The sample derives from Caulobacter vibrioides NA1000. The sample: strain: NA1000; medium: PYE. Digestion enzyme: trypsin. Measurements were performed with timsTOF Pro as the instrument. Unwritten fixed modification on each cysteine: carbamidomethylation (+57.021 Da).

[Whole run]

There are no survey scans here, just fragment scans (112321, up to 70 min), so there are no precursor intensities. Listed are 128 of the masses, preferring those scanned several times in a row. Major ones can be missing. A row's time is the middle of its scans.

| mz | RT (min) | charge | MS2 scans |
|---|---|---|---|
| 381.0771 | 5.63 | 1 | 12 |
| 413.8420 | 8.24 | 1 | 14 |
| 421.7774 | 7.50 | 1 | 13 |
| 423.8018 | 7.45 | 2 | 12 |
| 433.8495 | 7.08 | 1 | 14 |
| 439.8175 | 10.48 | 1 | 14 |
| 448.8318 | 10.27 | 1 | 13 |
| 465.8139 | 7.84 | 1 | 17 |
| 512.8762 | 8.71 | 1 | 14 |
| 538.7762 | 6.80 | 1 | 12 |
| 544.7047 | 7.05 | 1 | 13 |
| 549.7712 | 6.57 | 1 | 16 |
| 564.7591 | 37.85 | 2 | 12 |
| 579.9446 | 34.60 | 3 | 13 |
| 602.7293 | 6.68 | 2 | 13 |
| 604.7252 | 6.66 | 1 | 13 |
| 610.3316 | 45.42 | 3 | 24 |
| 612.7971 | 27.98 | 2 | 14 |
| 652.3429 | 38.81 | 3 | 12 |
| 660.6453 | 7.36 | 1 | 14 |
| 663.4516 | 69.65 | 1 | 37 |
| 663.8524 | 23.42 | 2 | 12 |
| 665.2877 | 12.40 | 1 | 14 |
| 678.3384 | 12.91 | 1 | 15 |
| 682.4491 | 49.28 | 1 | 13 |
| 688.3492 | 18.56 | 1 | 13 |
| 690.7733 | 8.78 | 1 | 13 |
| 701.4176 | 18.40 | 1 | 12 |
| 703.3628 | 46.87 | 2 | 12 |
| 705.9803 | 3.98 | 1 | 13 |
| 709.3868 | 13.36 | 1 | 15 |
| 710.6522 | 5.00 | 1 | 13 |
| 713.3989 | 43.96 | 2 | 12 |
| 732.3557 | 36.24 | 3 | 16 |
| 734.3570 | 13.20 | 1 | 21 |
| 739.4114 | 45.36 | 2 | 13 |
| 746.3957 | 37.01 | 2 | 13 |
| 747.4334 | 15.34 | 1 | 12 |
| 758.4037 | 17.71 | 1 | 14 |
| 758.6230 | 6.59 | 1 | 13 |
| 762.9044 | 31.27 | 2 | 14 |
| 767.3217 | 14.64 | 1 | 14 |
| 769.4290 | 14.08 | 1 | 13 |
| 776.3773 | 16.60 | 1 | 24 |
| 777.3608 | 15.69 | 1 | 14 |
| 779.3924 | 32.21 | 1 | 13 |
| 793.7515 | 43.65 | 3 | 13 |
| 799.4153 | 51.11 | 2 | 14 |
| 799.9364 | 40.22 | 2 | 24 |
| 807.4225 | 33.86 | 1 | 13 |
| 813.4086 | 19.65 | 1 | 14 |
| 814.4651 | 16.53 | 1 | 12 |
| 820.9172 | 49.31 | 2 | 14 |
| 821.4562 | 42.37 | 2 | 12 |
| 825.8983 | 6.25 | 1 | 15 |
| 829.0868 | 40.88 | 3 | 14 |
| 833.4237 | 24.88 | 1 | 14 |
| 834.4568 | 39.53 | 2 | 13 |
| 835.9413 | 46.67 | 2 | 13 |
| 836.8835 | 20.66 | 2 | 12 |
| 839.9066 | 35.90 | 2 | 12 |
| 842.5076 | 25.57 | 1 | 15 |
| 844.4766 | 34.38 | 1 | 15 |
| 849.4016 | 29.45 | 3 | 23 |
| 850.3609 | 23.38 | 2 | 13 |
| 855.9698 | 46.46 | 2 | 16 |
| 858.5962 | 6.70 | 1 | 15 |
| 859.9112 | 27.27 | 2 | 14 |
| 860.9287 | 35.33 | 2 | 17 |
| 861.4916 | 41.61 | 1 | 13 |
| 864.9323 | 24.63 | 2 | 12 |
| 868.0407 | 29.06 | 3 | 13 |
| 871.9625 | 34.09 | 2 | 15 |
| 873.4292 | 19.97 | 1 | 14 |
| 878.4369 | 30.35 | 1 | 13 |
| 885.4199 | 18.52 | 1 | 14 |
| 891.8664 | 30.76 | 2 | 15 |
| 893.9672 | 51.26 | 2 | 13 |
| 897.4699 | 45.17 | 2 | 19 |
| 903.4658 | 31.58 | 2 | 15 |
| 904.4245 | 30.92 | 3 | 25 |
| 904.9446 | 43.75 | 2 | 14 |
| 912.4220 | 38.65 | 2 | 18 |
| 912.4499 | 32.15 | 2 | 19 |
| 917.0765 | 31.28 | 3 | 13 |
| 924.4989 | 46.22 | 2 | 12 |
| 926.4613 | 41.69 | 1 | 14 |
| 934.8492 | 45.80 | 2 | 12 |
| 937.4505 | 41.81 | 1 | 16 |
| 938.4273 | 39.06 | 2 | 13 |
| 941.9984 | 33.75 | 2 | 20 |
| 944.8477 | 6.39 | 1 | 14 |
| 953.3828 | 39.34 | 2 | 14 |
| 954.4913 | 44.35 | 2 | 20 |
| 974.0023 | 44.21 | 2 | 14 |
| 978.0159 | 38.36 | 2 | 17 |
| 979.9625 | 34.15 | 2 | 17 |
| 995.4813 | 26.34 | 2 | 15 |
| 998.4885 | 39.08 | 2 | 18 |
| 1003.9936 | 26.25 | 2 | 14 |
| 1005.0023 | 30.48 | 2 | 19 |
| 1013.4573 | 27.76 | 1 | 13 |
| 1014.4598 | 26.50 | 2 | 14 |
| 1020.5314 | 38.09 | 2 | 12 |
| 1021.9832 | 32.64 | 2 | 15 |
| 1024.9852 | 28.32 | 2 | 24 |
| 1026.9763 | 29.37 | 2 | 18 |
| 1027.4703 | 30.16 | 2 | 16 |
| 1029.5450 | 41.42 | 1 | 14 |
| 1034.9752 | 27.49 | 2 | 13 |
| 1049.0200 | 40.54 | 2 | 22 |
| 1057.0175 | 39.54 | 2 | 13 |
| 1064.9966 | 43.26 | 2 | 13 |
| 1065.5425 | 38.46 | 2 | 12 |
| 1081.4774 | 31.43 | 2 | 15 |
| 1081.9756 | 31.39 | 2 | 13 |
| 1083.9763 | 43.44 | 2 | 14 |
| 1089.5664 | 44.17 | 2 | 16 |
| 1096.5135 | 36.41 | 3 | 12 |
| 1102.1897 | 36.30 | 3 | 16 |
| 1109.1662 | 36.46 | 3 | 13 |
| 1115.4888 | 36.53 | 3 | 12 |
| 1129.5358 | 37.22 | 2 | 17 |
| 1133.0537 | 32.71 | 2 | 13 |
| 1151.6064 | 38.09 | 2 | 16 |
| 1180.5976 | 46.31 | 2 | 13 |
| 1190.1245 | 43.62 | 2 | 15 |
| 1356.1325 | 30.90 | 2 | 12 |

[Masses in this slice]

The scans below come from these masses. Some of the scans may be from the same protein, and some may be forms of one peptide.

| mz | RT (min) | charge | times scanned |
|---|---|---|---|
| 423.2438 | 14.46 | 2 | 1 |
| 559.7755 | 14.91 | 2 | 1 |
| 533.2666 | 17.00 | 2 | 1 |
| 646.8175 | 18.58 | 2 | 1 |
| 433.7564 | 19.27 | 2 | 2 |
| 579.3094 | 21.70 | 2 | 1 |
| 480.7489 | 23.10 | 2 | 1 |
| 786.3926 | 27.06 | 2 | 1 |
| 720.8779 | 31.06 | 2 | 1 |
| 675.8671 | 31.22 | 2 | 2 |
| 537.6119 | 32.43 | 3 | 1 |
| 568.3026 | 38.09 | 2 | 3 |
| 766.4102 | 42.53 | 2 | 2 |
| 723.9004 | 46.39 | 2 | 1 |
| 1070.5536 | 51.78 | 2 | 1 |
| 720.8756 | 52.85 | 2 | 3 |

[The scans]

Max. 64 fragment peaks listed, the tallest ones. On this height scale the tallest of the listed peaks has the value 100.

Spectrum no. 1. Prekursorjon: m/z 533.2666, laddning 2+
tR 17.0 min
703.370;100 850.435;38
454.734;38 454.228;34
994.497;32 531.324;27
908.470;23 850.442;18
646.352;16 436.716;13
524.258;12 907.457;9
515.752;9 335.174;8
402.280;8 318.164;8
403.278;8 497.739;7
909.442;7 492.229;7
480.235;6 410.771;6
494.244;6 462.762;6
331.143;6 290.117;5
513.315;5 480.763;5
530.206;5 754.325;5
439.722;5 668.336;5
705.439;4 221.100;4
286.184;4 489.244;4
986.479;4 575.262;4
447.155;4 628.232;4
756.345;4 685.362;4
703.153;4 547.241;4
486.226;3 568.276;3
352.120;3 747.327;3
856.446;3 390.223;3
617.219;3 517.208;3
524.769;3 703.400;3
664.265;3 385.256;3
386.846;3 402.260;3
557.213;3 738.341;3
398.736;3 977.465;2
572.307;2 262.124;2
Candidate sequences:
* ASGFGDEVKR | 0.99
Protein: Glutamyl-tRNA(Gln) amidotransferase subunit A (gatA, B8GZJ5)
Fragment assignments:
286.18,y2-17
385.26,y3-17
402.28,y3
454.23,y8^2
454.73,y8^2 iso1
489.24,y9-17^2
513.32,y4-18
517.21,b6-18
524.26,prec-18^2
531.32,y4
646.35,y5
664.27,b7
685.36,y6-18
703.37,y6
850.44,y7
907.46,y8
977.47,y9-17
994.50,y9

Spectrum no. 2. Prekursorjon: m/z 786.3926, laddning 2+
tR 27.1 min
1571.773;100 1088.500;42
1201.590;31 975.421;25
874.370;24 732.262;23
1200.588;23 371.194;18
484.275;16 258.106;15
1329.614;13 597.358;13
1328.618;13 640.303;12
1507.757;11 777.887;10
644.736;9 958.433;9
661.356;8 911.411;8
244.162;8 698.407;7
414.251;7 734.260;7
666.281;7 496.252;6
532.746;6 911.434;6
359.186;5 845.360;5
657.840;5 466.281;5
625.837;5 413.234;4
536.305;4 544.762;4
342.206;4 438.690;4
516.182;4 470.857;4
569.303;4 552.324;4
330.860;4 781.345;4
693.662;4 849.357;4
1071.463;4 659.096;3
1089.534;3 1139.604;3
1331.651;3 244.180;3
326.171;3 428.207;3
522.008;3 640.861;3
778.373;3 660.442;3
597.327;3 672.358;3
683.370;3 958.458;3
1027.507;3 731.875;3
Candidate sequences:
* DAALLLTSM(ox)SGHDPK | 0.99
Protein: Glutamyl-tRNA(Gln) amidotransferase subunit A (gatA, B8GZJ5)
Fragment assignments:
244.16,y2
258.11,b3
359.19,y3
371.19,b4
484.28,b5
496.25,y4
544.76,y10^2
597.36,b6
625.84,y12-64^2
640.30,y6
657.84,y12^2
698.41,b7
777.89,prec-17^2
874.37,y8
975.42,y9
1071.46,y10-17
1088.50,y10
1201.59,y11
1328.62,b13
1329.61,b13 iso1
1571.77,prec

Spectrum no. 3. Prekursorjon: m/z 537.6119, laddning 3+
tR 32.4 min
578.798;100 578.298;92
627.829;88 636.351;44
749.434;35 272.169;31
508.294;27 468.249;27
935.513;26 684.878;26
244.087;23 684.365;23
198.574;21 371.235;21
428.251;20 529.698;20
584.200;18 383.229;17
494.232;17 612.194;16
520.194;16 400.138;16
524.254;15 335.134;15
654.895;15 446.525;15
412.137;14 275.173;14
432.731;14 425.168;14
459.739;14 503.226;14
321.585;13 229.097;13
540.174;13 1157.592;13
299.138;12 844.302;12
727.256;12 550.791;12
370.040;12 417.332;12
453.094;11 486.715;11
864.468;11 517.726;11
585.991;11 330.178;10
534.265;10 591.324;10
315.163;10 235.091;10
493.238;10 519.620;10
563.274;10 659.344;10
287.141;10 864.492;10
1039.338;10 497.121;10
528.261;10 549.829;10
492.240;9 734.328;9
Candidate sequences:
* AGDLVGYADLQHVPR | 0.99
Protein: Glutathione S-transferase (CCNA_01376, A0A0H3C976)
Fragment assignments:
244.09,b3
272.17,y2
371.24,y3
432.73,y7^2
459.74,y8-17^2
468.25,y8^2
494.23,DLQH internal
508.29,y4
578.30,y10^2
578.80,y10^2 iso1
627.83,y11^2
636.35,y5
684.37,y12^2
749.43,y6
864.47,y7
935.51,y8

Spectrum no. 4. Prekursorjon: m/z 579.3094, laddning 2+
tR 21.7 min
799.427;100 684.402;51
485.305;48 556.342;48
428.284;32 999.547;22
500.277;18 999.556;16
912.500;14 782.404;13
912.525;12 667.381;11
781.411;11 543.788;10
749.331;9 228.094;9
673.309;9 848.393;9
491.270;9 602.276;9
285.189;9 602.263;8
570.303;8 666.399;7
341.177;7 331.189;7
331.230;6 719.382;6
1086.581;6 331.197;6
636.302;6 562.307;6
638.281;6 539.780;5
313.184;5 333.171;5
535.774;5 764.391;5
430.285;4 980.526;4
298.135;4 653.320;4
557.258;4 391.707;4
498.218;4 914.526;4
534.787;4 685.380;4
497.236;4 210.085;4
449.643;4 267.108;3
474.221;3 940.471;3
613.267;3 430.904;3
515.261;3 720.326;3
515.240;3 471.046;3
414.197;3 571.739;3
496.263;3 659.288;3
Candidate sequences:
* ASSLDQAGPIAK | 0.99
Protein: Glutamyl-tRNA(Gln) amidotransferase subunit A (gatA, B8GZJ5)
Fragment assignments:
228.09,b3-18
331.23,y3
341.18,b4-18
391.71,y8-17^2
428.28,y4
474.22,b5
485.31,y5
491.27,y10-18^2
500.28,y10^2
534.79,y11-18^2
543.79,y11^2
556.34,y6
570.30,prec-18^2
602.28,b6
667.38,y7-17
673.31,b7
684.40,y7
781.41,y8-18
782.40,y8-17
799.43,y8
912.53,y9
940.47,b10
999.55,y10
1086.58,y11

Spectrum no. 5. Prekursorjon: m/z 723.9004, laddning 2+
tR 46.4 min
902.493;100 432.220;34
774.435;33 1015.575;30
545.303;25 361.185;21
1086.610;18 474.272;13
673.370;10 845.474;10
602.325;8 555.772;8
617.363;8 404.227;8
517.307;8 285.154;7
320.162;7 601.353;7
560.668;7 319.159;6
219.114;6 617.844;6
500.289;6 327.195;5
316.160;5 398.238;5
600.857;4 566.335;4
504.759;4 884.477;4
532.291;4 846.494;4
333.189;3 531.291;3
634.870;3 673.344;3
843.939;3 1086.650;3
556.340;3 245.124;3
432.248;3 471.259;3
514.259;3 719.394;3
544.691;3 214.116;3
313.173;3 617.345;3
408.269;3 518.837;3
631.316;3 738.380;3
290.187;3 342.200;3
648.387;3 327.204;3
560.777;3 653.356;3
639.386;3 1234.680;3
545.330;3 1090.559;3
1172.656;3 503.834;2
Candidate sequences:
* AAAFALGAGTALLGDK | 0.99
Protein: 3-demethoxyubiquinol 3-hydroxylase (coq7, A0A0H3C8N7)
Fragment assignments:
214.12,b3
219.11,AF internal
319.16,y3
333.19,a4
361.19,b4
404.23,a5
432.22,b5
432.25,y4
545.30,b6
545.33,y5
602.33,b7
617.35,y13^2
673.37,b8
774.44,y8
845.47,y9
884.48,b11-18
902.49,y10
1015.58,b12
1086.61,y12

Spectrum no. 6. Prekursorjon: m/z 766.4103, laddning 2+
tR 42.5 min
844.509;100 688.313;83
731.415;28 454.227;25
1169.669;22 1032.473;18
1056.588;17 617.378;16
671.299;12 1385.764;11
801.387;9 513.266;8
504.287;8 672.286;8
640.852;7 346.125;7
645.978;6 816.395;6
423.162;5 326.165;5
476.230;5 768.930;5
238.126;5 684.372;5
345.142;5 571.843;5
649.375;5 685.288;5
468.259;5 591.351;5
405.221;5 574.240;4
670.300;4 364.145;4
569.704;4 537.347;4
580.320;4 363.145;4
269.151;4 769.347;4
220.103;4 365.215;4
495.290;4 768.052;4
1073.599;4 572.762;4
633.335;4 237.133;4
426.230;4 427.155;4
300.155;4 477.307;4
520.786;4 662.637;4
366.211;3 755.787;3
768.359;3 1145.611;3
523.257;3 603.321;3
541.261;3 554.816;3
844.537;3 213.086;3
Candidate sequences:
* VHAPVLNIPDIQSE | 0.99
Protein: Histidine utilization repressor (CCNA_01013, A0A0H3C748)
Fragment assignments:
213.09,PD internal
237.13,b2
345.14,y3-18
346.13,y3-17
363.15,y3
366.21,b7^2
405.22,b4
454.23,PDIQ internal
476.23,y4
504.29,b5
541.26,PDIQS internal
574.24,y5-17
617.38,b6
640.85,b12-17^2
649.38,b12^2
670.30,y6-18
671.30,y6-17
684.37,b13-17^2
688.31,y6
731.42,b7
801.39,y7
844.51,b8
1056.59,b10
1169.67,b11

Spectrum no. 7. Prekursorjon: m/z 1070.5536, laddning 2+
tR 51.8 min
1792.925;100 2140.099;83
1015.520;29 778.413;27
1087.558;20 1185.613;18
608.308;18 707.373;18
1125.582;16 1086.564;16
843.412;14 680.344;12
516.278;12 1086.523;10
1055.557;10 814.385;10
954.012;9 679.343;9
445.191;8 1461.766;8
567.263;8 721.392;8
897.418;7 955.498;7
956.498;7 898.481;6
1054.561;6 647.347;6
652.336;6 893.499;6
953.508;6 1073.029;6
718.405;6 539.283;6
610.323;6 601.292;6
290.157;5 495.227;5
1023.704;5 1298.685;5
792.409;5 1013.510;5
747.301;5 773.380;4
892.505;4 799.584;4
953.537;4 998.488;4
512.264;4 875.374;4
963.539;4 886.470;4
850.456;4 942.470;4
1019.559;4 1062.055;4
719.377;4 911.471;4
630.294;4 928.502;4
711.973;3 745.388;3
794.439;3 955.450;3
Candidate sequences:
* YALPAYYIVAPAEASSNLAR | 0.90
Protein: Glutamyl-tRNA(Gln) amidotransferase subunit A (gatA, B8GZJ5)
Fragment assignments:
495.23,PAYY internal
516.28,b5
539.28,YYIV internal
608.31,PAYYI internal
647.35,y6
679.34,b6
707.37,PAYYIV internal
953.51,y18^2
954.01,y18^2 iso1
955.50,b8
956.50,b8 iso1
998.49,y10-17
1015.52,y10
1054.56,b9
1062.06,prec-17^2
1086.56,y11
1087.56,y11 iso1
1125.58,b10
1185.61,y12
1298.69,y13
1461.77,y14
1792.93,y17
2140.10,prec

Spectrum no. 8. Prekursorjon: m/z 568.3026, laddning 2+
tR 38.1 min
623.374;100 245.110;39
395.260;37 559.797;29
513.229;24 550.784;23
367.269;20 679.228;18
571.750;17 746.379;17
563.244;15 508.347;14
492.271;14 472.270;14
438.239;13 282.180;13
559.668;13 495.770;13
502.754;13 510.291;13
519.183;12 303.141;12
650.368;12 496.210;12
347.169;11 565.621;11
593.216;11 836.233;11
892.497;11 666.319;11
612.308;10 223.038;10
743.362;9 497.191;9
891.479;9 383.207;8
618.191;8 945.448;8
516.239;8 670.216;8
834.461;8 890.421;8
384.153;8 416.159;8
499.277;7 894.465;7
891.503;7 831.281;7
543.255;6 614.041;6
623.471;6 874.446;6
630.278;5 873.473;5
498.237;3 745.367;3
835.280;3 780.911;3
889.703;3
Candidate sequences:
* IPAIIDPNGPE | 0.99
Protein: Glutathione S-transferase (CCNA_01376, A0A0H3C976)
Fragment assignments:
245.11,y2
282.18,b3
367.27,a4
384.15,DPNG internal
395.26,b4
496.21,y5-17
508.35,b5
510.29,PAIID internal
513.23,y5
559.80,prec-17^2
623.37,b6
834.46,b8
873.47,b9-18
891.50,b9

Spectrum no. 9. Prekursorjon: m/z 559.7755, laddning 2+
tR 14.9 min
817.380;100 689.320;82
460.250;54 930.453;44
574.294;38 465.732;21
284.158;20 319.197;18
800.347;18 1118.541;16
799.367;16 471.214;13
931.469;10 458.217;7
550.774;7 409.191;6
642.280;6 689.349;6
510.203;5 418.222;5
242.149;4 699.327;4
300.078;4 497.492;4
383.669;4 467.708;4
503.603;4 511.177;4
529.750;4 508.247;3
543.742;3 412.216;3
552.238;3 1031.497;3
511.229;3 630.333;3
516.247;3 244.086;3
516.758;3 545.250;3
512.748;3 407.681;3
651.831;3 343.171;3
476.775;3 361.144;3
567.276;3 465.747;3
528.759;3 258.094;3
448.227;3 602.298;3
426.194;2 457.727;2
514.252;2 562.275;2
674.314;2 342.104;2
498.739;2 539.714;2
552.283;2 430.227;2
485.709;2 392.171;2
Candidate sequences:
* STLQDNPSTR | 0.99
Protein: Large ribosomal subunit protein uL30 (rpmD, B8H4F2)
Fragment assignments:
242.15,LQ internal
284.16,b3-18
409.19,y7^2
412.22,b4-18
430.23,b4
460.25,y4
465.73,y8^2
471.21,LQDN internal
516.25,y9^2
545.25,b5
550.77,prec-18^2
574.29,y5
642.28,b6-17
689.32,y6
799.37,y7-18
800.35,y7-17
817.38,y7
930.45,y8
1031.50,y9
1118.54,prec

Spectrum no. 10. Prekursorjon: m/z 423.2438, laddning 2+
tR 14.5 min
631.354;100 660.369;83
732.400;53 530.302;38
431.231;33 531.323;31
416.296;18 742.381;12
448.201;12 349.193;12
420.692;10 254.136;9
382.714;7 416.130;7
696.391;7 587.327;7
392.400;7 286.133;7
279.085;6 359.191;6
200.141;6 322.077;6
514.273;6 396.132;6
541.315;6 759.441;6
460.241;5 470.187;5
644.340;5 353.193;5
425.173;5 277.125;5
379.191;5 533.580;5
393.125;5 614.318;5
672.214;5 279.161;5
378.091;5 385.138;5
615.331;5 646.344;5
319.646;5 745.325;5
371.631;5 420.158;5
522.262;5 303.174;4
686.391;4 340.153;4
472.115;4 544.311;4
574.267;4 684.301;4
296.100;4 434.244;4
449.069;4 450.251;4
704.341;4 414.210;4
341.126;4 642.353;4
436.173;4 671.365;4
Candidate sequences:
* LTTVQQR | 0.99
Protein: Flagellin FljK (fljK, P18913)
Fragment assignments:
303.17,y2
414.21,y3-17
431.23,y3
530.30,y4
614.32,y5-17
631.35,y5
671.37,b6
732.40,y6

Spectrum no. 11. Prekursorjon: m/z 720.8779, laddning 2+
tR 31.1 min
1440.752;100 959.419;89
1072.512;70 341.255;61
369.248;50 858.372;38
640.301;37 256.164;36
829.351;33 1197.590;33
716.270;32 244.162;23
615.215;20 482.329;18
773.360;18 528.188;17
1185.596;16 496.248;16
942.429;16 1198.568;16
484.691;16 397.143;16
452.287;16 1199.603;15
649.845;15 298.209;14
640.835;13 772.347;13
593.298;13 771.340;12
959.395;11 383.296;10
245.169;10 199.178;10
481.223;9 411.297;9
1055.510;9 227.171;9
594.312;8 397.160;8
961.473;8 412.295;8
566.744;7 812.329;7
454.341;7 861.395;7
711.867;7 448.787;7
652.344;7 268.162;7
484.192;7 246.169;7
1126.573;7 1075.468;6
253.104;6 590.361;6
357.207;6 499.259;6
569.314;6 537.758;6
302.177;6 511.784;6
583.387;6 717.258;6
Relative to scan 2, the neutral mass is about 131.03 Da lighter. The peaks in common include scan 2's y2, y4 and y6. Shifted by that mass: that scan's b13 to 1197.59 (b12 here).
Candidate sequences:
* AALLLTSMSGHDPK | 0.99
Protein: Glutamyl-tRNA(Gln) amidotransferase subunit A (gatA, B8GZJ5)
Fragment assignments:
244.16,y2
256.16,b3
298.21,ALL internal
341.26,a4
369.25,b4
397.14,SGHD internal
411.30,ALLL internal
482.33,b5
496.25,y4
593.30,y11^2
640.30,y6
640.84,y12-18^2
649.85,y12^2
711.87,prec-18^2
771.34,y7
858.37,y8
959.42,y9
1072.51,y10
1185.60,y11
1197.59,b12
1440.75,prec

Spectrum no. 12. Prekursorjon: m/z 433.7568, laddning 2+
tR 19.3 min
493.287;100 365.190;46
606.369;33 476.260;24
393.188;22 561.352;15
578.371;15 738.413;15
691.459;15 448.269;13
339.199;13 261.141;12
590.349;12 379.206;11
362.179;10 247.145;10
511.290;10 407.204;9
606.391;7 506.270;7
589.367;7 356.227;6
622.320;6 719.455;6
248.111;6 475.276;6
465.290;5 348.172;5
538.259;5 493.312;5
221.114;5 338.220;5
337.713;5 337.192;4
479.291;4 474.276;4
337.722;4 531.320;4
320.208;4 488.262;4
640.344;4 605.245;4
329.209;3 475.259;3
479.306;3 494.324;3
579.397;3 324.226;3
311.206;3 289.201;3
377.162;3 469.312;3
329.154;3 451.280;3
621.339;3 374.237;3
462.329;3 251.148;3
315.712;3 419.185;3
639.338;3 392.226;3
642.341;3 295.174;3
Candidate sequences:
* KVQHLLE | 0.99
Protein: Large ribosomal subunit protein uL30 (rpmD, B8H4F2)
Fragment assignments:
247.15,b4^2
251.15,HL internal
261.14,y2
295.17,b5-17^2
338.22,b3-18
339.20,b3-17
356.23,b3
365.19,VQH internal
379.21,QHL internal
465.29,a4
475.28,b4-18
476.26,b4-17
493.29,b4
511.29,y4
578.37,a5
606.37,b5
621.34,y5-18
622.32,y5-17
639.34,y5
691.46,a6
719.46,b6
738.41,y6

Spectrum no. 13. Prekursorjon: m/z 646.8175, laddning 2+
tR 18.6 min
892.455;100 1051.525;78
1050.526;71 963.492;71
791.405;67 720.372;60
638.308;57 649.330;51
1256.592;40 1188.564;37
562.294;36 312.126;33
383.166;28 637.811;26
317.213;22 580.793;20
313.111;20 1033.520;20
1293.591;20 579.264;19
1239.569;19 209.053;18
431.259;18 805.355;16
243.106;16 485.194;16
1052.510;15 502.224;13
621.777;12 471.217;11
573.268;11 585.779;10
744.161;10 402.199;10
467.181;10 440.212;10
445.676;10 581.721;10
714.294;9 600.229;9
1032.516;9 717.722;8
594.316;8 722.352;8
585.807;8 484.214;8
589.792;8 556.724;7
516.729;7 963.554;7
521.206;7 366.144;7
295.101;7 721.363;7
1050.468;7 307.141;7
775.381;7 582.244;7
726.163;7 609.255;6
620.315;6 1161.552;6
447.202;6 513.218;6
Candidate sequences:
* NQSATAASMNAVK | 0.99
Protein: Flagellin FljK (fljK, P18913)
Fragment assignments:
243.11,b2
312.13,b3-18
313.11,b3-17
317.21,y3
383.17,b4-18
431.26,y4
484.21,b5-18
485.19,b5-17
502.22,b5
562.29,y5
573.27,b6
580.79,y12-18^2
589.79,y12^2
637.81,prec-18^2
638.31,prec-17^2
649.33,y6
714.29,b8-17
720.37,y7
791.41,y8
892.46,y9
963.49,y10
1032.52,y11-18
1050.53,y11
1051.53,y11 iso1
1161.55,y12-17

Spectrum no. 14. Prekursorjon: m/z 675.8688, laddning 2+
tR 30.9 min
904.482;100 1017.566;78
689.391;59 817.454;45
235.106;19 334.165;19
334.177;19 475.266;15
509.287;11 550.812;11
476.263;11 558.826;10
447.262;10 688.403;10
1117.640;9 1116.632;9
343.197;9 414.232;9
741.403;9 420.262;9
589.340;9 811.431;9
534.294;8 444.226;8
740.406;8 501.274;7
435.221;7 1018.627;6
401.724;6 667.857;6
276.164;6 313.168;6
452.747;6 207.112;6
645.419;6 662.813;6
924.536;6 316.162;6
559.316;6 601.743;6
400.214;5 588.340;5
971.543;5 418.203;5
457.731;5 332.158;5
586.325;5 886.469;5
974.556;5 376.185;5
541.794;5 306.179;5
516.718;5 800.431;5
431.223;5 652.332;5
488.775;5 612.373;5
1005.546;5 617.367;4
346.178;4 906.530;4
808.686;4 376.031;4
Candidate sequences:
* YAVLSQTLQATR | 0.99
Protein: Methyltransferase (CCNA_00558, A0A0H3C502)
Fragment assignments:
207.11,a2
235.11,b2
276.16,y2
306.18,a3
316.16,b3-18
334.18,b3
343.20,QTL internal
414.23,TLQA internal
444.23,y8-17^2
447.26,b4
452.75,y8^2
475.27,y4
509.29,y9^2
534.29,b5
558.83,y10^2
588.34,y5
689.39,y6
800.43,y7-17
817.45,y7
886.47,y8-18
904.48,y8
1017.57,y9
1116.63,y10
1117.64,y10 iso1

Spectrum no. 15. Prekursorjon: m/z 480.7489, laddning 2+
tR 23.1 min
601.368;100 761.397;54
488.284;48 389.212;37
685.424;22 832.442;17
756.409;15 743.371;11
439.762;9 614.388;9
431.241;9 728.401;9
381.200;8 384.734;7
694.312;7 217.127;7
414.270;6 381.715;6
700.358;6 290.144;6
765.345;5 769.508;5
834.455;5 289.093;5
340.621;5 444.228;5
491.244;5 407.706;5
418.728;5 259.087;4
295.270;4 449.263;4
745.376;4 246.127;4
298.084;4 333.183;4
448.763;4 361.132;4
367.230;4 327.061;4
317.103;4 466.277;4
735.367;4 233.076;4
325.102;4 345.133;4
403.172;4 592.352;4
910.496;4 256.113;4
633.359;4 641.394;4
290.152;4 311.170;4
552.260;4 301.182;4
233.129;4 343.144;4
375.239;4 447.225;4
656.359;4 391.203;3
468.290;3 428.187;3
Candidate sequences:
* GAACLVVDR | 0.99
Protein: Histidine utilization repressor (CCNA_01013, A0A0H3C748)
Fragment assignments:
290.14,y2
301.18,y5^2
381.20,y6^2
389.21,y3
444.23,ACLV internal
488.28,y4
601.37,y5
761.40,y6
832.44,y7

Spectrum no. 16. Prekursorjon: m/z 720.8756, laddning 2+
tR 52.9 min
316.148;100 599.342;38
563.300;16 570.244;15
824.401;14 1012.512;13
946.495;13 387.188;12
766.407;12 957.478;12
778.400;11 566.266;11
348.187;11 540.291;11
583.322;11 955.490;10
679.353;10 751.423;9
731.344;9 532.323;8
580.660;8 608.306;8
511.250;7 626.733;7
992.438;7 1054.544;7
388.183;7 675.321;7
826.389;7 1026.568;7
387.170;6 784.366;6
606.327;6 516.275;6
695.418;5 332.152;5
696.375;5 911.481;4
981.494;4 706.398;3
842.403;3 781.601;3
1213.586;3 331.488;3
Against scan 7, this peptide measures about 699.36 Da lighter. Recurring here: that scan's b5, b6, b8 and b9. Moved by the same mass: scan 7's y13 to 599.34 (y6 here).
Candidate sequences:
* YALPAYYIVAPAE | 0.99
Protein: Glutamyl-tRNA(Gln) amidotransferase subunit A (gatA, B8GZJ5)
Fragment assignments:
316.15,y3
348.19,b3
387.19,y4
511.25,AYYI internal
516.28,b5
599.34,y6
608.31,PAYYI internal
679.35,b6
824.40,b7-18
842.40,b7
955.49,b8
1054.54,b9

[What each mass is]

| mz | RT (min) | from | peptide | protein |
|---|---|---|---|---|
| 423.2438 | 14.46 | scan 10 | LTTVQQR | fljK |
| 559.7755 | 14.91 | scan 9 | STLQDNPSTR | rpmD |
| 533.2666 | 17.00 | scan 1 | ASGFGDEVKR | gatA |
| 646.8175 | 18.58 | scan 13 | NQSATAASMNAVK | fljK |
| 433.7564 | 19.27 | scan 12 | KVQHLLE | rpmD |
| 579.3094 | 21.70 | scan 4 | ASSLDQAGPIAK | gatA |
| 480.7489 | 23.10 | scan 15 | GAACLVVDR | Histidine utilization repressor (A0A0H3C748) |
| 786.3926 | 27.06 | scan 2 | DAALLLTSM(ox)SGHDPK | gatA |
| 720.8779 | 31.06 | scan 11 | AALLLTSMSGHDPK | gatA |
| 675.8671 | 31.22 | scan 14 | YAVLSQTLQATR | Methyltransferase (A0A0H3C502) |
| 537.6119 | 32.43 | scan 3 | AGDLVGYADLQHVPR | Glutathione S-transferase (A0A0H3C976) |
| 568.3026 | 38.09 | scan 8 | IPAIIDPNGPE | Glutathione S-transferase (A0A0H3C976) |
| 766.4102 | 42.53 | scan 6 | VHAPVLNIPDIQSE | Histidine utilization repressor (A0A0H3C748) |
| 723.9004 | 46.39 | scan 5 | AAAFALGAGTALLGDK | coq7 |
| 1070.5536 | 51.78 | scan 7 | YALPAYYIVAPAEASSNLAR | gatA |
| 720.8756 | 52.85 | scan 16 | YALPAYYIVAPAE | gatA |

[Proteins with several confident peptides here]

- Scans 1, 2, 4, 7, 11 and 16: 6 peptides of Glutamyl-tRNA(Gln) amidotransferase subunit A (gatA, B8GZJ5). These scans cover residues 210-221, 225-239, 307-326 and 350-359 of its 489 residues.
- Scans 3 and 8: 2 peptides of Glutathione S-transferase (CCNA_01376, A0A0H3C976). These scans cover residues 71-81 and 199-213 of its 234 residues.
- Scans 6 and 15: 2 peptides of Histidine utilization repressor (CCNA_01013, A0A0H3C748). These scans cover residues 73-86 and 196-204 of its 235 residues.
- Scans 9 and 12: 2 peptides of Large ribosomal subunit protein uL30 (rpmD, B8H4F2). These scans cover residues 38-47 and 52-58 of its 61 residues.
- Scans 10 and 13: 2 peptides of Flagellin FljK (fljK, P18913). These scans cover residues 26-32 and 54-66 of its 273 residues.